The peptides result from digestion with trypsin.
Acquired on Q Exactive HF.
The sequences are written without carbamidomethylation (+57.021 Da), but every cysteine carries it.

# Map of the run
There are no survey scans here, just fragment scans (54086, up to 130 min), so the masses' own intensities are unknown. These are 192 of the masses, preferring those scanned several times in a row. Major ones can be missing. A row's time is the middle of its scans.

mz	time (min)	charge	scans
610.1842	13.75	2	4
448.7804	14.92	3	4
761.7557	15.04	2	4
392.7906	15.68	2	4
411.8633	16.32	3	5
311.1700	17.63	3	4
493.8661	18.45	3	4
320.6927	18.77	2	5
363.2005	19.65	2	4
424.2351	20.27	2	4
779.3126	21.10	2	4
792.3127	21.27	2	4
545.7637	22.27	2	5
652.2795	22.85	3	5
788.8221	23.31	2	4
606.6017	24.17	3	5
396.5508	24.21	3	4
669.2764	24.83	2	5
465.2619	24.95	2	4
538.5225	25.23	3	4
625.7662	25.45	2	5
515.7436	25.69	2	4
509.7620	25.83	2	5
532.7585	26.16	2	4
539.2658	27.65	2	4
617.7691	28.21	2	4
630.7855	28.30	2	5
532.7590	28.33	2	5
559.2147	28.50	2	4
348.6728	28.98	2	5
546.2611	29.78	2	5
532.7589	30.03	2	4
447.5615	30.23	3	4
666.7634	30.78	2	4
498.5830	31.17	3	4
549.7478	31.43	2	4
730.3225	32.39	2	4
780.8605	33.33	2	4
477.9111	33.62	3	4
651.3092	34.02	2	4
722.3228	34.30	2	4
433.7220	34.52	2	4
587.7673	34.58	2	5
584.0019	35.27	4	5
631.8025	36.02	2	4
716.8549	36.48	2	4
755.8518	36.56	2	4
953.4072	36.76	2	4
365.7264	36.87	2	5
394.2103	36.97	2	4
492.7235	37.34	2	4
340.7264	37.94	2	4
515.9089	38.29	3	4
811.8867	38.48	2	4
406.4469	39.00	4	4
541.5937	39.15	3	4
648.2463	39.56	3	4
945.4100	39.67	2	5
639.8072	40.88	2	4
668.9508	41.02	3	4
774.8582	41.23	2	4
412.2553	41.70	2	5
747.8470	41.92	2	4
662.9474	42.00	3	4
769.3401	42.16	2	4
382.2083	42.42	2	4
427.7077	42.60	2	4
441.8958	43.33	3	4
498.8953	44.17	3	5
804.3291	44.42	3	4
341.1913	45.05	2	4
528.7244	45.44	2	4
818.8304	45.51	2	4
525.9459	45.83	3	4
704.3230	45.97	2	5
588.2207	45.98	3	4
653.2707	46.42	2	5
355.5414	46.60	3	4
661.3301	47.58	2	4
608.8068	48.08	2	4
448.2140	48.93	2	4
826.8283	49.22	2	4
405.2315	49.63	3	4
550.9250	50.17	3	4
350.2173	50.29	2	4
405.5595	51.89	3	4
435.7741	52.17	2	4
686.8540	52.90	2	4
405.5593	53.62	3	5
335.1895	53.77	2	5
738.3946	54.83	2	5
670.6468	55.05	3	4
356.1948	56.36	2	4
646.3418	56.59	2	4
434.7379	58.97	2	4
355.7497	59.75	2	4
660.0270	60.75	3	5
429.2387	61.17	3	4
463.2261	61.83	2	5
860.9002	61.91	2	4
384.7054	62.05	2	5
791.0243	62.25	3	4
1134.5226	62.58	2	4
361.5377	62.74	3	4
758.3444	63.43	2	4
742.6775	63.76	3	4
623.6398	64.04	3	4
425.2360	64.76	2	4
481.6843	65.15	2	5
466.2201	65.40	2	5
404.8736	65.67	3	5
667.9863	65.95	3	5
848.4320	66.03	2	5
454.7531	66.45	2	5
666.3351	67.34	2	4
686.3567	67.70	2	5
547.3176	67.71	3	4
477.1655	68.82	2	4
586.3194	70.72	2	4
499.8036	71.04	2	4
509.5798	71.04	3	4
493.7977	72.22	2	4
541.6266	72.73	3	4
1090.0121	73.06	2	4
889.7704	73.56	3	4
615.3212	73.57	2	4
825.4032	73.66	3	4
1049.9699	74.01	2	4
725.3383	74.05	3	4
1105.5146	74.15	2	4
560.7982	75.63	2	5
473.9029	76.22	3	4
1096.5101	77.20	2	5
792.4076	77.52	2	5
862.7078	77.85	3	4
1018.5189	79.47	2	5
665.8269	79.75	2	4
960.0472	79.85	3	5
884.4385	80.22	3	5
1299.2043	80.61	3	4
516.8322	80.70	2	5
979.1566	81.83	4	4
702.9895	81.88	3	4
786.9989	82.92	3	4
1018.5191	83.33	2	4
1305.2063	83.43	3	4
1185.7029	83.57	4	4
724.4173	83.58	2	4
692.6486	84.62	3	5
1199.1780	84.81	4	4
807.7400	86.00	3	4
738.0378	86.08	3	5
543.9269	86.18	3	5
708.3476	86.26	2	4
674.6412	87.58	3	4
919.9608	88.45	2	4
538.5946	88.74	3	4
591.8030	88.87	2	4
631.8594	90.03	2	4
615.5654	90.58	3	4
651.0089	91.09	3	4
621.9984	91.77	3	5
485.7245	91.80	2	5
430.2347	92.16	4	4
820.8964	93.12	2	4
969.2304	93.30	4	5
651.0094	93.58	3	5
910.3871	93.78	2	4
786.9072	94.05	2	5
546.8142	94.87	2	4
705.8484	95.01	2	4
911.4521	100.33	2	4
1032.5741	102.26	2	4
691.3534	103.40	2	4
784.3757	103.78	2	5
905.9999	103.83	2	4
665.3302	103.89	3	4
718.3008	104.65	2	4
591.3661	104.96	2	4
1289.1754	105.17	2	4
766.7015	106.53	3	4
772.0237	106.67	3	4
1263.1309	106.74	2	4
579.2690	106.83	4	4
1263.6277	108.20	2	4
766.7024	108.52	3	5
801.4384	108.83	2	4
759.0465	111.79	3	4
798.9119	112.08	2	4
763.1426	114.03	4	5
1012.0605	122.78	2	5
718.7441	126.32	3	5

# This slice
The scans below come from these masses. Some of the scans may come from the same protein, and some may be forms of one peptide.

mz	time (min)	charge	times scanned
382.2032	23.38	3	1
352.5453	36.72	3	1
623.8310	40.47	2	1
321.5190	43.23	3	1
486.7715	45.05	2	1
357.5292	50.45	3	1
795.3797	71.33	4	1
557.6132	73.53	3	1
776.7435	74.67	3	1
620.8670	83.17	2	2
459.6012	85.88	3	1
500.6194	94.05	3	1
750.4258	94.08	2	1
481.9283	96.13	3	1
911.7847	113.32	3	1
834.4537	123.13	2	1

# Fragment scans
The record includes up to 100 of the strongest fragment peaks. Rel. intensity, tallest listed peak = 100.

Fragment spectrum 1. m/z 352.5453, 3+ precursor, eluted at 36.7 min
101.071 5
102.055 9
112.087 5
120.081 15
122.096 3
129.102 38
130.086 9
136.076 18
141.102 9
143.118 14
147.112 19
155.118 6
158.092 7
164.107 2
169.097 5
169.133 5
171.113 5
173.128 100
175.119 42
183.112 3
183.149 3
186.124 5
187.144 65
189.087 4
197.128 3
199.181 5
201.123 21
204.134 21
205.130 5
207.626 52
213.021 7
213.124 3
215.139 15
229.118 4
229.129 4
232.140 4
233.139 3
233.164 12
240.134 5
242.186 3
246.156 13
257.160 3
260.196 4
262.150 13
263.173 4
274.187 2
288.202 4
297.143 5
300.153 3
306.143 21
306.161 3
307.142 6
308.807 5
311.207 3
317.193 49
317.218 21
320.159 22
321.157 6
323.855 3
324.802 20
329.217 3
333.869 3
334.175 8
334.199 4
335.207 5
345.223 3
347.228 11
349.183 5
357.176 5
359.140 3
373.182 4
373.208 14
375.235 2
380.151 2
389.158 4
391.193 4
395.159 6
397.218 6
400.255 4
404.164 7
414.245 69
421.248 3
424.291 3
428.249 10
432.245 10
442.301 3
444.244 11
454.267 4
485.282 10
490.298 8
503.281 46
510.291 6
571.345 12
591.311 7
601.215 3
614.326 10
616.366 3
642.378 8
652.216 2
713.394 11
Top candidate: TVK(+14.02)VEAPAAR
How sure: favoured, 80%
Fragment ions:
- imm(E), 102.055
- imm(R-NH3), 112.087
- y1-NH3+, 158.092
- a2+, 173.128
- y1+, 175.119
- b2-H2O+, 183.112
- b2+, 201.123
- y4++, 207.626
- y2-NH3+, 229.129
- int APA, 240.134
- y2+, 246.156
- int VEA, 300.153
- y3+, 317.193
- y4-NH3+, 397.218
- y4+, 414.245
- b4-H2O+, 424.291
- b4+, 442.301
- y5+, 485.282
- b5+, 571.345
- y6+, 614.326
- b6+, 642.378
- y7+, 713.394

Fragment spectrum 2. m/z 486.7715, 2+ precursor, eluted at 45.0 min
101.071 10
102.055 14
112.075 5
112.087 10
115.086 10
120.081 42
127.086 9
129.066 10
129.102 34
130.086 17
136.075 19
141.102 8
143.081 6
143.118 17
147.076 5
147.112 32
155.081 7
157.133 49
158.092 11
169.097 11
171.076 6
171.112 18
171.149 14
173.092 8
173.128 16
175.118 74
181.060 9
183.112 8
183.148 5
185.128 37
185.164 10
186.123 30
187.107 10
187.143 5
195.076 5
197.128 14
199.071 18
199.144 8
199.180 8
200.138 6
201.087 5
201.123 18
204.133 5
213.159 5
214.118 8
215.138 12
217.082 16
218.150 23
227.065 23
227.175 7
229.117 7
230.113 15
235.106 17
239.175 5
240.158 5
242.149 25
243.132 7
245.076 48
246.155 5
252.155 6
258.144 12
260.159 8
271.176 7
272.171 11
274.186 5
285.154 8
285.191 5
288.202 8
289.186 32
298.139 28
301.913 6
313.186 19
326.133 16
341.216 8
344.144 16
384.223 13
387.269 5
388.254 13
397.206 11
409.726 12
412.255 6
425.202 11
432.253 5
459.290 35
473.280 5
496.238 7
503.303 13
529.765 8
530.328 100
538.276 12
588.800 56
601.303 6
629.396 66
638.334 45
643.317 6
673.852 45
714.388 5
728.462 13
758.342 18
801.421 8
Top candidate: EDVVAAVAAK
How sure: favoured, 75%
Fragment ions:
- a1+, 102.055
- y1-H2O+, 129.102
- y1-NH3+, 130.086
- y1+, 147.112
- y2-H2O+, 200.138
- y2-NH3+, 201.123
- a2+, 217.082
- y2+, 218.150
- b2-H2O+, 227.065
- int VAA, 242.149
- b2+, 245.076
- y3-H2O+, 271.176
- y3+, 289.186
- int AAVA, 313.186
- b3-H2O+, 326.133
- int VVAA, 341.216
- b3+, 344.144
- y4+, 388.254
- b4-H2O+, 425.202
- y5+, 459.290
- b5-H2O+, 496.238
- y6+, 530.328
- y7+, 629.396
- y8+, 728.462

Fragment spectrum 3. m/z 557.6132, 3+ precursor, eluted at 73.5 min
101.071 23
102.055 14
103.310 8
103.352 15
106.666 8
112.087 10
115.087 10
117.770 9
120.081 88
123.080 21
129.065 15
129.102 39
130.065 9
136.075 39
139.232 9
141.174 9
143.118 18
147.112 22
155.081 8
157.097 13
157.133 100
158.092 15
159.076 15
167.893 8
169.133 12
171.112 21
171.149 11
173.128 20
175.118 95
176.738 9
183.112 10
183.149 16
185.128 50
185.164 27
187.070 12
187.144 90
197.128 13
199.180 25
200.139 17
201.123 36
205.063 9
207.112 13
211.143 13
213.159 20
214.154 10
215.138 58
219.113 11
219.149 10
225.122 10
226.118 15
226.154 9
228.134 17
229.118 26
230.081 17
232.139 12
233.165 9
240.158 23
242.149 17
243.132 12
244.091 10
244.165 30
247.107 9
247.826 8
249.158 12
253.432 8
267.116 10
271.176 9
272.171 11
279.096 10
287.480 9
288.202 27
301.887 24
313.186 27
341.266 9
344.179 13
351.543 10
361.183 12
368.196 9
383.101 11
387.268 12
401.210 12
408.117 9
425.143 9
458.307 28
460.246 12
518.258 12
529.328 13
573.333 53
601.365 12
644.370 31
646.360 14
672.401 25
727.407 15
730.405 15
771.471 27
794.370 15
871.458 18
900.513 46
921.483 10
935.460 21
Top candidate: AIQLYM(+15.99)GSM(+15.99)ADAVIR
How sure: secure, 99%
Fragment ions:
- imm(Q), 101.071
- imm(R-NH3), 112.087
- imm(Y), 136.075
- a2+, 157.133
- y1-NH3+, 158.092
- y1+, 175.118
- b2+, 185.128
- y2-NH3+, 271.176
- y2+, 288.202
- b3+, 313.186
- y3+, 387.268
- y4+, 458.307
- y5+, 573.333
- y6+, 644.370
- y7-CH4SO+, 727.407
- y9-CH4SO+, 871.458
- y9+, 935.460

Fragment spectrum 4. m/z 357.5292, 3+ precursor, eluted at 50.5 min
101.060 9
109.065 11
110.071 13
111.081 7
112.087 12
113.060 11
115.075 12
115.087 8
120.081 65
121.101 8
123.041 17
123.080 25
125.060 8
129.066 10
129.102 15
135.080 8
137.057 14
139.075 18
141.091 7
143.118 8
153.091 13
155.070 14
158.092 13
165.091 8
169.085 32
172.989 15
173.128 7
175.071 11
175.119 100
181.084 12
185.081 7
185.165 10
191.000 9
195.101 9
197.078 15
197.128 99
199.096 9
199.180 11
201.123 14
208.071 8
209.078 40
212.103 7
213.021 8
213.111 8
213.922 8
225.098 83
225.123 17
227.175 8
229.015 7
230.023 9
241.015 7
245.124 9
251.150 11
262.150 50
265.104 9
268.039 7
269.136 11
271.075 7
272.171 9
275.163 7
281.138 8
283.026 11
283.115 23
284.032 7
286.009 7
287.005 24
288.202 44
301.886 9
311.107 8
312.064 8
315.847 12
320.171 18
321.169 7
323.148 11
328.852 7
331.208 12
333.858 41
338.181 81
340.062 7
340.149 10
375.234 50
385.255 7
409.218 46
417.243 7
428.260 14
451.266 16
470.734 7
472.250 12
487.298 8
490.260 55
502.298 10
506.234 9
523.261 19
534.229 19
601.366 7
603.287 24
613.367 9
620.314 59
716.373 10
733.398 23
Top candidate: LSHLPNFSR
How sure: secure, 99%
Fragment ions:
- imm(H), 110.071
- imm(R-NH3), 112.087
- imm(F), 120.081
- y1-NH3+, 158.092
- a2+, 173.128
- y1+, 175.119
- b2+, 201.123
- y2-NH3+, 245.124
- y2+, 262.150
- b3-H2O+, 320.171
- b3+, 338.181
- y3+, 409.218
- b4+, 451.266
- y8-NH3++, 470.734
- y4-NH3+, 506.234
- y4+, 523.261
- y5-NH3+, 603.287
- y5+, 620.314
- y6-NH3+, 716.373
- y6+, 733.398

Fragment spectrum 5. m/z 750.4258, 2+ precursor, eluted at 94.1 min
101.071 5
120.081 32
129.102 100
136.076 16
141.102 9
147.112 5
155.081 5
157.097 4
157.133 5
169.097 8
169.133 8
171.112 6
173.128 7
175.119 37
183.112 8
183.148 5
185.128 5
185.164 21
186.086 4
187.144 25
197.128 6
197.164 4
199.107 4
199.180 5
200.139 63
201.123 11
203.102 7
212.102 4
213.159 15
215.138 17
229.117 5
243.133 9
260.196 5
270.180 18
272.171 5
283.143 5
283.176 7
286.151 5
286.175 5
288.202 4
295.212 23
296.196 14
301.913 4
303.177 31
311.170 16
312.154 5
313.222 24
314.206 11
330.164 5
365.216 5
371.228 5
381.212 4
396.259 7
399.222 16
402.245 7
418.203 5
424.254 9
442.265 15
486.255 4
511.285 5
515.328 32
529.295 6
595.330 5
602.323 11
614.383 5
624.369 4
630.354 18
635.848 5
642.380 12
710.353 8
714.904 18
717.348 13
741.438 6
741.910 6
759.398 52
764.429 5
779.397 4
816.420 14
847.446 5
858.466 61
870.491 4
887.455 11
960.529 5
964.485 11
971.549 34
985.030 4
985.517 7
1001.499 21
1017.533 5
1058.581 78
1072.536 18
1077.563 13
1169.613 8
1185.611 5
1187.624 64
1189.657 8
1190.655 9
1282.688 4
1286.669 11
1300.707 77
Top candidate: AKLESLVEDLVNR(+14.02)
How sure: uncertain, 40%
Fragment ions:
- int SL-CO, 173.128
- b2-NH3+, 183.112
- int LV-CO, 185.164
- b2+, 200.139
- int SL, 201.123
- int LV, 213.159
- int LE-CO, 215.138
- int VE, 229.117
- int LE, 243.133
- y2-NH3+, 286.151
- b3-H2O+, 295.212
- b3-NH3+, 296.196
- y2+, 303.177
- int LES-H2O, 312.154
- b3+, 313.222
- int LES, 330.164
- b7++, 371.228
- y3+, 402.245
- b4-H2O+, 424.254
- b4+, 442.265
- b5-H2O+, 511.285
- y4+, 515.328
- b5+, 529.295
- a6+, 614.383
- b6-H2O+, 624.369
- y5+, 630.354
- b6+, 642.380
- y12++, 714.904
- p-NH3++, 741.910
- y6+, 759.398
- y7+, 858.466
- b8+, 870.491
- y8+, 971.549
- b9+, 985.517
- y9+, 1058.581
- y10-H2O+, 1169.613
- y10+, 1187.624
- y11-H2O+, 1282.688
- y11+, 1300.707

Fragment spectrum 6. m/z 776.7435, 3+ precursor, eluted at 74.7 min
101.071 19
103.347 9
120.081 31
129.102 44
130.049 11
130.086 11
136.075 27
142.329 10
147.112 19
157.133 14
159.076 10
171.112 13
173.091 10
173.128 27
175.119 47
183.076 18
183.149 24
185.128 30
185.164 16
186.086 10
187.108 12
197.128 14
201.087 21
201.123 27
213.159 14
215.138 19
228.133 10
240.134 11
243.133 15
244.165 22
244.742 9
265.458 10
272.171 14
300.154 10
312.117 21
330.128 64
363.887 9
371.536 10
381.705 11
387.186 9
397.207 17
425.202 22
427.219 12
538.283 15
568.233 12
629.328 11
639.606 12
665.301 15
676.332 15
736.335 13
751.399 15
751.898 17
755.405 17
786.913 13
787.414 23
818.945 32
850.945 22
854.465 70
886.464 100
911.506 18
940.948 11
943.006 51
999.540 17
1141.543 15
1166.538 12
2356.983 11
Top candidate: EAEIIAQAGRPGALTIATNM(+15.99)AGR with an M+1 precursor
How sure: probable, 90%
Fragment ions:
- imm(Q), 101.071
- a2+, 173.091
- y1+, 175.119
- b2-H2O+, 183.076
- b2+, 201.087
- b3-H2O+, 312.117
- b3+, 330.128
- b4-H2O+, 425.202
- b5-H2O+, 538.283
- y6+, 665.301
- y7+, 736.335
- y15++, 751.399
- y15++ isotope, 751.898
- y16++, 786.913
- y16++ isotope, 787.414
- y17-CH4SO++, 818.945
- y17++, 850.945
- y18-CH4SO++, 854.465
- y18++, 886.464
- y19++, 943.006
- y20++, 999.540

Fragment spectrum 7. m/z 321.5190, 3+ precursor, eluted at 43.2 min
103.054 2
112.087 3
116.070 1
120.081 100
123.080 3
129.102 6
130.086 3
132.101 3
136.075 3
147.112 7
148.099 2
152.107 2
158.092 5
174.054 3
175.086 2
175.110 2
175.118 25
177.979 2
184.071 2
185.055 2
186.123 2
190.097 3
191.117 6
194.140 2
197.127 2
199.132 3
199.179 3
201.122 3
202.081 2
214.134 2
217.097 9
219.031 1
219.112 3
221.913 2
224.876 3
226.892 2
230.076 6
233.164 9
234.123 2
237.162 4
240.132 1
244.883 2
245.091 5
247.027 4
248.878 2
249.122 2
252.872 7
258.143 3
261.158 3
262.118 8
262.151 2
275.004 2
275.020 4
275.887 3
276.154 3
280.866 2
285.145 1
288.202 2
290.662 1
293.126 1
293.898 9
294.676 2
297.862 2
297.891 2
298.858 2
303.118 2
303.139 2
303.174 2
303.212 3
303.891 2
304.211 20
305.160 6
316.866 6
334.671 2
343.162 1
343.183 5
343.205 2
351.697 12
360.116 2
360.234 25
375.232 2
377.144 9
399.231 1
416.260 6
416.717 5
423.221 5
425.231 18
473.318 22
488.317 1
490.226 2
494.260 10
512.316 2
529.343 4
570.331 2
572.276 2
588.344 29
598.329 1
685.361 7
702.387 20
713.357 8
Top candidate: LFNDLGKR
How sure: secure, 99%
Fragment ions:
- imm(R-NH3), 112.087
- imm(F), 120.081
- y1-NH3+, 158.092
- y1+, 175.118
- int GK, 186.123
- int ND-CO, 202.081
- int ND, 230.076
- a2+, 233.164
- int FN-CO, 234.123
- y4++, 237.162
- b2+, 261.158
- int FN, 262.118
- y5++, 294.676
- y2+, 303.212
- int NDL, 343.162
- y6-NH3++, 343.183
- y3-NH3+, 343.205
- y6++, 351.697
- y3+, 360.234
- int FND, 377.144
- y7-NH3++, 416.717
- y7++, 425.231
- y4+, 473.318
- b4+, 490.226
- y5-H2O+, 570.331
- y5+, 588.344
- y6-NH3+, 685.361
- y6+, 702.387

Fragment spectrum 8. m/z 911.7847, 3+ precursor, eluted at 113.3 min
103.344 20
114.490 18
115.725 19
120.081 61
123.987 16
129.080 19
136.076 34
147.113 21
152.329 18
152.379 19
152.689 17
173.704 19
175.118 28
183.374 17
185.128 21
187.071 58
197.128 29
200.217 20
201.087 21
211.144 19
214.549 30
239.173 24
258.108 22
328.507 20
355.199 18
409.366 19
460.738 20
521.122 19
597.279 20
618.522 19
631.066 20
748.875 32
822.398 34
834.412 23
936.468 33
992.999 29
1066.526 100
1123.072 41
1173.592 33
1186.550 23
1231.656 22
Top candidate: DAAETLFNNLFFSPERYDLSAVGR with an M+1 precursor
How sure: probable, 90%
Fragment ions:
- imm(F), 120.081
- imm(Y), 136.076
- y1+, 175.118
- b2+, 187.071
- int AE, 201.087
- b3+, 258.108
- y13++, 748.875
- y17++, 992.999
- y18++, 1066.526
- y19++, 1123.072
- y20++, 1173.592

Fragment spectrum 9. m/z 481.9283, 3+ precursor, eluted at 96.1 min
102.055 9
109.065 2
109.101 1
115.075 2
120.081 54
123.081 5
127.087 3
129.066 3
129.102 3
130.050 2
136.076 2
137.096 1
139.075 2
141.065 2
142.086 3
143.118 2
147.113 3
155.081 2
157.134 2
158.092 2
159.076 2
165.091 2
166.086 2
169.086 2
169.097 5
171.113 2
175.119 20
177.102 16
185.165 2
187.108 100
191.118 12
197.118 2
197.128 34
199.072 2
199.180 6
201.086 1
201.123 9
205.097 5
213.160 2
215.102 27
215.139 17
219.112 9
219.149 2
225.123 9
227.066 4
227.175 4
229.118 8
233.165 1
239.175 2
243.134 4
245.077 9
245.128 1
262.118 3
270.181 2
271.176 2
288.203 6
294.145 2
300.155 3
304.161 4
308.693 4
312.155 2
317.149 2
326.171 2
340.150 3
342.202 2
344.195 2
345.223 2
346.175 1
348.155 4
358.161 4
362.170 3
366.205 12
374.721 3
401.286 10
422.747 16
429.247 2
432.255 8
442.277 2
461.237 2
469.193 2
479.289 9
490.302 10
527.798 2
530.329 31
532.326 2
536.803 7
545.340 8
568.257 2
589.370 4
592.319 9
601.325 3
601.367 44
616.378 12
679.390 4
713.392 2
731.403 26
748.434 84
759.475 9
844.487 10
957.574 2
Top candidate: unassigned

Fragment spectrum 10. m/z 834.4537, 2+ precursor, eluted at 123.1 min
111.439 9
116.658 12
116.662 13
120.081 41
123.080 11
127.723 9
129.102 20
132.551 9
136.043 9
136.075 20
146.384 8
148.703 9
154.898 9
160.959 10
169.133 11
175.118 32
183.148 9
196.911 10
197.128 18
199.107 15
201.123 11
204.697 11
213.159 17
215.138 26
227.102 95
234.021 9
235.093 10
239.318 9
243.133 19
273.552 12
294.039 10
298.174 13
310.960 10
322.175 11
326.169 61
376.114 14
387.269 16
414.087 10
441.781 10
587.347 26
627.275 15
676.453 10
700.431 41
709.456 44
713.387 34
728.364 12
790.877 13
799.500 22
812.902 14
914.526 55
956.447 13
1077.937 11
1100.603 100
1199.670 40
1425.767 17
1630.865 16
Top candidate: ELPEVWDVLAEVIR
How sure: secure, 99%
Fragment ions:
- y1+, 175.118
- a2+, 215.138
- b2+, 243.133
- b3-H2O+, 322.175
- int PEV, 326.169
- y3+, 387.269
- y5+, 587.347
- int PEVWD, 627.275
- y6+, 700.431
- y12++, 713.387
- y7+, 799.500
- y8+, 914.526
- y9+, 1100.603
- y10+, 1199.670
- y12+, 1425.767

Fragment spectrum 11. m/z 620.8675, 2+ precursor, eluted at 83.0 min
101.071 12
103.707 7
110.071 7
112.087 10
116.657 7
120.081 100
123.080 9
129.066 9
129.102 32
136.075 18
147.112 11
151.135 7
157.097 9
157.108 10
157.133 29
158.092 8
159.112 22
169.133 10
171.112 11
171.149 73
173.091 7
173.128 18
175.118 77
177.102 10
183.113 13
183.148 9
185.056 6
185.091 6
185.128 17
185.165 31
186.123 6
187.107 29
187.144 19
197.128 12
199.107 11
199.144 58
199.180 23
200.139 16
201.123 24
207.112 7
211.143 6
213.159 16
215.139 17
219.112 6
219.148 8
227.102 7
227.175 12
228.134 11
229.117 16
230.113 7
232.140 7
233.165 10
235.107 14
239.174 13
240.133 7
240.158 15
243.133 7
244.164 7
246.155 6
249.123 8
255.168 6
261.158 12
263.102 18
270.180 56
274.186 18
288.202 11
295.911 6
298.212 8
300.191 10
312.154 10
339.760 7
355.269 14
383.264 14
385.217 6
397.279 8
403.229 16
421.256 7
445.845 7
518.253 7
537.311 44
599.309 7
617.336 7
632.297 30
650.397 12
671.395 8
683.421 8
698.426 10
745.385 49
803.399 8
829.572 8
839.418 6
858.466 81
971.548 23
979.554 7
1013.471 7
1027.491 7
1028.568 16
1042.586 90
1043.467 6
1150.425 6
Top candidate: VVAILLNDEVR
How sure: secure, 99%
Fragment ions:
- imm(R-NH3), 112.087
- y1-H2O+, 157.108
- y1-NH3+, 158.092
- a2+, 171.149
- y1+, 175.118
- b2+, 199.144
- b3+, 270.180
- y2+, 274.186
- int AIL, 298.212
- a4+, 355.269
- b4+, 383.264
- y3-H2O+, 385.217
- int VAIL, 397.279
- y3+, 403.229
- y4+, 518.253
- y5+, 632.297
- y6+, 745.385
- y7+, 858.466
- y8+, 971.548
- y9+, 1042.586

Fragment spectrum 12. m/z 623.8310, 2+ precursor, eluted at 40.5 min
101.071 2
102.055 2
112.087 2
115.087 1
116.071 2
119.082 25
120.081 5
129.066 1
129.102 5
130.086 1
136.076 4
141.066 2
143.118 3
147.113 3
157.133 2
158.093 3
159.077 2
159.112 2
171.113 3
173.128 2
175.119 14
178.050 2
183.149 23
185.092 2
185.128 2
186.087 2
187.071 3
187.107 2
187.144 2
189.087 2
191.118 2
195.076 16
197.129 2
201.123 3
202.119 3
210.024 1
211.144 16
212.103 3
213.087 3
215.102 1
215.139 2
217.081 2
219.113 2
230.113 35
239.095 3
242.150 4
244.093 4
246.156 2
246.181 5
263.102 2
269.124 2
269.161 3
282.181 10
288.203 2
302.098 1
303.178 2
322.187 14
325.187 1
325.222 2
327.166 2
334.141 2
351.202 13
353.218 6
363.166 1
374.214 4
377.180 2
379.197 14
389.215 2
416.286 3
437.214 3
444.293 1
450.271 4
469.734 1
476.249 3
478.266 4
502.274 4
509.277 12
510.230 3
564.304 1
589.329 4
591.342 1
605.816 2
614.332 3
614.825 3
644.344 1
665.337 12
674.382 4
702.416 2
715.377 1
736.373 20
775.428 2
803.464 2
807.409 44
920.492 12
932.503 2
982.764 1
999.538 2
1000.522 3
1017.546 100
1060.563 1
Top candidate: TQPLAAYQAQR
How sure: secure, 99%
Fragment ions:
- imm(Q), 101.071
- imm(R-NH3), 112.087
- imm(Y), 136.076
- int LA-CO, 157.133
- y1-NH3+, 158.093
- y1+, 175.119
- int PL-CO, 183.149
- int LA, 185.128
- a2+, 202.119
- int PL, 211.144
- b2-H2O+, 212.103
- b2-NH3+, 213.087
- b2+, 230.113
- int PLA, 282.181
- y2+, 303.178
- b3+, 327.166
- int PLAA, 353.218
- int AYQ, 363.166
- y3+, 374.214
- y4+, 502.274
- y9++, 509.277
- p-H2O++, 614.825
- int PLAAYQ, 644.344
- y5+, 665.337
- y6+, 736.373
- y7+, 807.409
- y8+, 920.492
- y9-NH3+, 1000.522
- y9+, 1017.546

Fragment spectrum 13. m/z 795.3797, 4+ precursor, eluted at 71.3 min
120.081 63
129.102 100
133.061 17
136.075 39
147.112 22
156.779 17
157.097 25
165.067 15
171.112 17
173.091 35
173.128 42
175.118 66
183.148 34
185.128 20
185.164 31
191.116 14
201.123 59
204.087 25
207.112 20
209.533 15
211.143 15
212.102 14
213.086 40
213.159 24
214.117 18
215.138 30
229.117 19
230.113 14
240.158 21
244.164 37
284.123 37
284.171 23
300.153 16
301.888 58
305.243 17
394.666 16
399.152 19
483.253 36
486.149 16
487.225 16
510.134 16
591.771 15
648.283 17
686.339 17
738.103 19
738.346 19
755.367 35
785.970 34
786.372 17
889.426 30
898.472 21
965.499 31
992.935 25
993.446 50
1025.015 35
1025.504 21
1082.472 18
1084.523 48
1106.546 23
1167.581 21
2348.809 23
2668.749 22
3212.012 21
Top candidate: IDPDAPNDQYPIGERETVSDPLEDQVHK with an M+1 precursor
How sure: probable, 90%
Fragment ions:
- y1-H2O+, 129.102
- imm(Y), 136.075
- y1+, 147.112
- a2+, 201.123
- b2+, 229.117
- int PDA, 284.123
- y2+, 284.171
- int IGE, 300.153
- int DPDA, 399.152
- y8++, 483.253
- y26++++, 738.103
- y6-NH3+, 738.346
- y6+, 755.367
- y23+++, 889.426
- y8+, 965.499
- y18++, 1025.015
- y19++, 1106.546

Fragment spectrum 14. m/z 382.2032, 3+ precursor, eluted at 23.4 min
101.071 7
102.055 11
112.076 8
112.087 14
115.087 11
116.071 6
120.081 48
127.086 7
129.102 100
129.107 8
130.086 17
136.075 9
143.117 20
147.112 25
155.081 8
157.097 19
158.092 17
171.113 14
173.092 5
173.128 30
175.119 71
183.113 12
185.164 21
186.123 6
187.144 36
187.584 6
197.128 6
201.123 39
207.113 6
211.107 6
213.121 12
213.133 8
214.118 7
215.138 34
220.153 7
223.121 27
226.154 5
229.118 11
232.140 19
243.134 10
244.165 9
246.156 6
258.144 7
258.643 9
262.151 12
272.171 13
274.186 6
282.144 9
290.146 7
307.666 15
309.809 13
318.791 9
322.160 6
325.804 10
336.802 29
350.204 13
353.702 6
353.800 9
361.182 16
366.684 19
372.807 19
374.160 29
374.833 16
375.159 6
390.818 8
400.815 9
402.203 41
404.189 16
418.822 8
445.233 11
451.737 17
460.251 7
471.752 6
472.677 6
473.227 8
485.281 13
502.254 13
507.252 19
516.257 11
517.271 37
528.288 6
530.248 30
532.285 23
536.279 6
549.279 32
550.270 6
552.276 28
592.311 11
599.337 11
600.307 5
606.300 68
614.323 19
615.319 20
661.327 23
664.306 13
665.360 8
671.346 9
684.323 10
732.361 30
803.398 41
Top candidate: IEVAAEKNDR
How sure: secure, 99%
Fragment ions:
- imm(E), 102.055
- imm(R-NH3), 112.087
- y1-NH3+, 158.092
- y1+, 175.119
- a2+, 215.138
- b2+, 243.134
- y2+, 290.146
- y5-H2O++, 322.160
- y6++, 366.684
- y7++, 402.203
- y3+, 404.189
- y8++, 451.737
- y9-H2O++, 507.252
- y9++, 516.257
- y4+, 532.285
- y5+, 661.327
- y6+, 732.361
- y7+, 803.398

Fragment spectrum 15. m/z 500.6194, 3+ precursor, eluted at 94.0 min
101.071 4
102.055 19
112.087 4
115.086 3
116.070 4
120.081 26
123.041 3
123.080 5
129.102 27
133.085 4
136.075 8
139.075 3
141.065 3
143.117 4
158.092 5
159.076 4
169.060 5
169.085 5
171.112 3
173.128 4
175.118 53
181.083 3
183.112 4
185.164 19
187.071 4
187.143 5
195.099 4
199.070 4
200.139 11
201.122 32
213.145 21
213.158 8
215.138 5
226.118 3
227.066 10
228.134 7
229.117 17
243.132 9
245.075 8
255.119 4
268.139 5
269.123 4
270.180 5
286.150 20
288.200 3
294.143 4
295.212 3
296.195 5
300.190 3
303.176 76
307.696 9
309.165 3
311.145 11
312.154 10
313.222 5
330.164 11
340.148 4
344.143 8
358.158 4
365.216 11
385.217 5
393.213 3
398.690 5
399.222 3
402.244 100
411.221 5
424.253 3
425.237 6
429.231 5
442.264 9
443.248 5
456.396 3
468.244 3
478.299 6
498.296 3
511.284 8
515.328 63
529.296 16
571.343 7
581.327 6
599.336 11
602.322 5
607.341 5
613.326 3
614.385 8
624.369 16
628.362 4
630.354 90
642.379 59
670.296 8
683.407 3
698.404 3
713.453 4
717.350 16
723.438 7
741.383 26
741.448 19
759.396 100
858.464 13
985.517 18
Top candidate: not identified

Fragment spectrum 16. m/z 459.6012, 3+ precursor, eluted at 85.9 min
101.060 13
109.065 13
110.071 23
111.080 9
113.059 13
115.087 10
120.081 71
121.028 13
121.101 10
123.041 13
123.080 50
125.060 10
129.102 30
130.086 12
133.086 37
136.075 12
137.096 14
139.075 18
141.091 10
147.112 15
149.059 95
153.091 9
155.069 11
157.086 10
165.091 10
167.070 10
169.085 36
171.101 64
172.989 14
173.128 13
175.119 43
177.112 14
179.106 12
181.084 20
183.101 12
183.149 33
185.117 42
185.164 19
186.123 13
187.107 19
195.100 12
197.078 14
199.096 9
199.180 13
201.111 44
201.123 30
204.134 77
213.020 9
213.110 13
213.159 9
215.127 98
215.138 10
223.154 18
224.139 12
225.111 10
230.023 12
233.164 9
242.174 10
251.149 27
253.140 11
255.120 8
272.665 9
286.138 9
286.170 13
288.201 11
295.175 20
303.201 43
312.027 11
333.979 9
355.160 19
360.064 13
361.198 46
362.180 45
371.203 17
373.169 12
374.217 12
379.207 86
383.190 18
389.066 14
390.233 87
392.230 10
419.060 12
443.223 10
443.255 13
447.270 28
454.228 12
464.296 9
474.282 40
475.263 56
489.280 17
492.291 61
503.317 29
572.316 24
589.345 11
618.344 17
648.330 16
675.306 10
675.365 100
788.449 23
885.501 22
Top candidate: QLHIPLGDISVGK
How sure: secure, 99%
Fragment ions:
- imm(H), 110.071
- y1-H2O+, 129.102
- y1-NH3+, 130.086
- y1+, 147.112
- y2-H2O+, 186.123
- y2-NH3+, 187.107
- y2+, 204.134
- b2-H2O+, 224.139
- int LGD, 286.138
- b5-H2O++, 286.170
- b5++, 295.175
- y3+, 303.201
- b3-H2O+, 361.198
- b3-NH3+, 362.180
- int GDIS, 373.169
- b3+, 379.207
- int PLGD, 383.190
- y4+, 390.233
- y9++, 443.255
- a4+, 464.296
- b4-H2O+, 474.282
- b4-NH3+, 475.263
- b4+, 492.291
- y5+, 503.317
- b5-NH3+, 572.316
- b5+, 589.345
- y6+, 618.344
- y7+, 675.365
- y8+, 788.449
- y9+, 885.501

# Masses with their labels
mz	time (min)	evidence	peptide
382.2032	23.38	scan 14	IEVAAEKNDR
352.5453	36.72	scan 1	TVK(+14.02)VEAPAAR (uncertain)
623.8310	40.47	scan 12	TQPLAAYQAQR
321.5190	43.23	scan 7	LFNDLGKR
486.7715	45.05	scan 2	EDVVAAVAAK (uncertain)
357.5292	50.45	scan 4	LSHLPNFSR
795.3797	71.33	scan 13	IDPDAPNDQYPIGERETVSDPLEDQVHK with an M+1 precursor
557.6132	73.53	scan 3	AIQLYM(+15.99)GSM(+15.99)ADAVIR
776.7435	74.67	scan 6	EAEIIAQAGRPGALTIATNM(+15.99)AGR with an M+1 precursor
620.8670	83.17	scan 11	VVAILLNDEVR
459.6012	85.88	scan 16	QLHIPLGDISVGK
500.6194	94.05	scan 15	unlabelled
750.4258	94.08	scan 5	AKLESLVEDLVNR(+14.02) (only a guess)
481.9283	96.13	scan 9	unlabelled
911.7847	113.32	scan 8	DAAETLFNNLFFSPERYDLSAVGR with an M+1 precursor
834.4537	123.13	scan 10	ELPEVWDVLAEVIR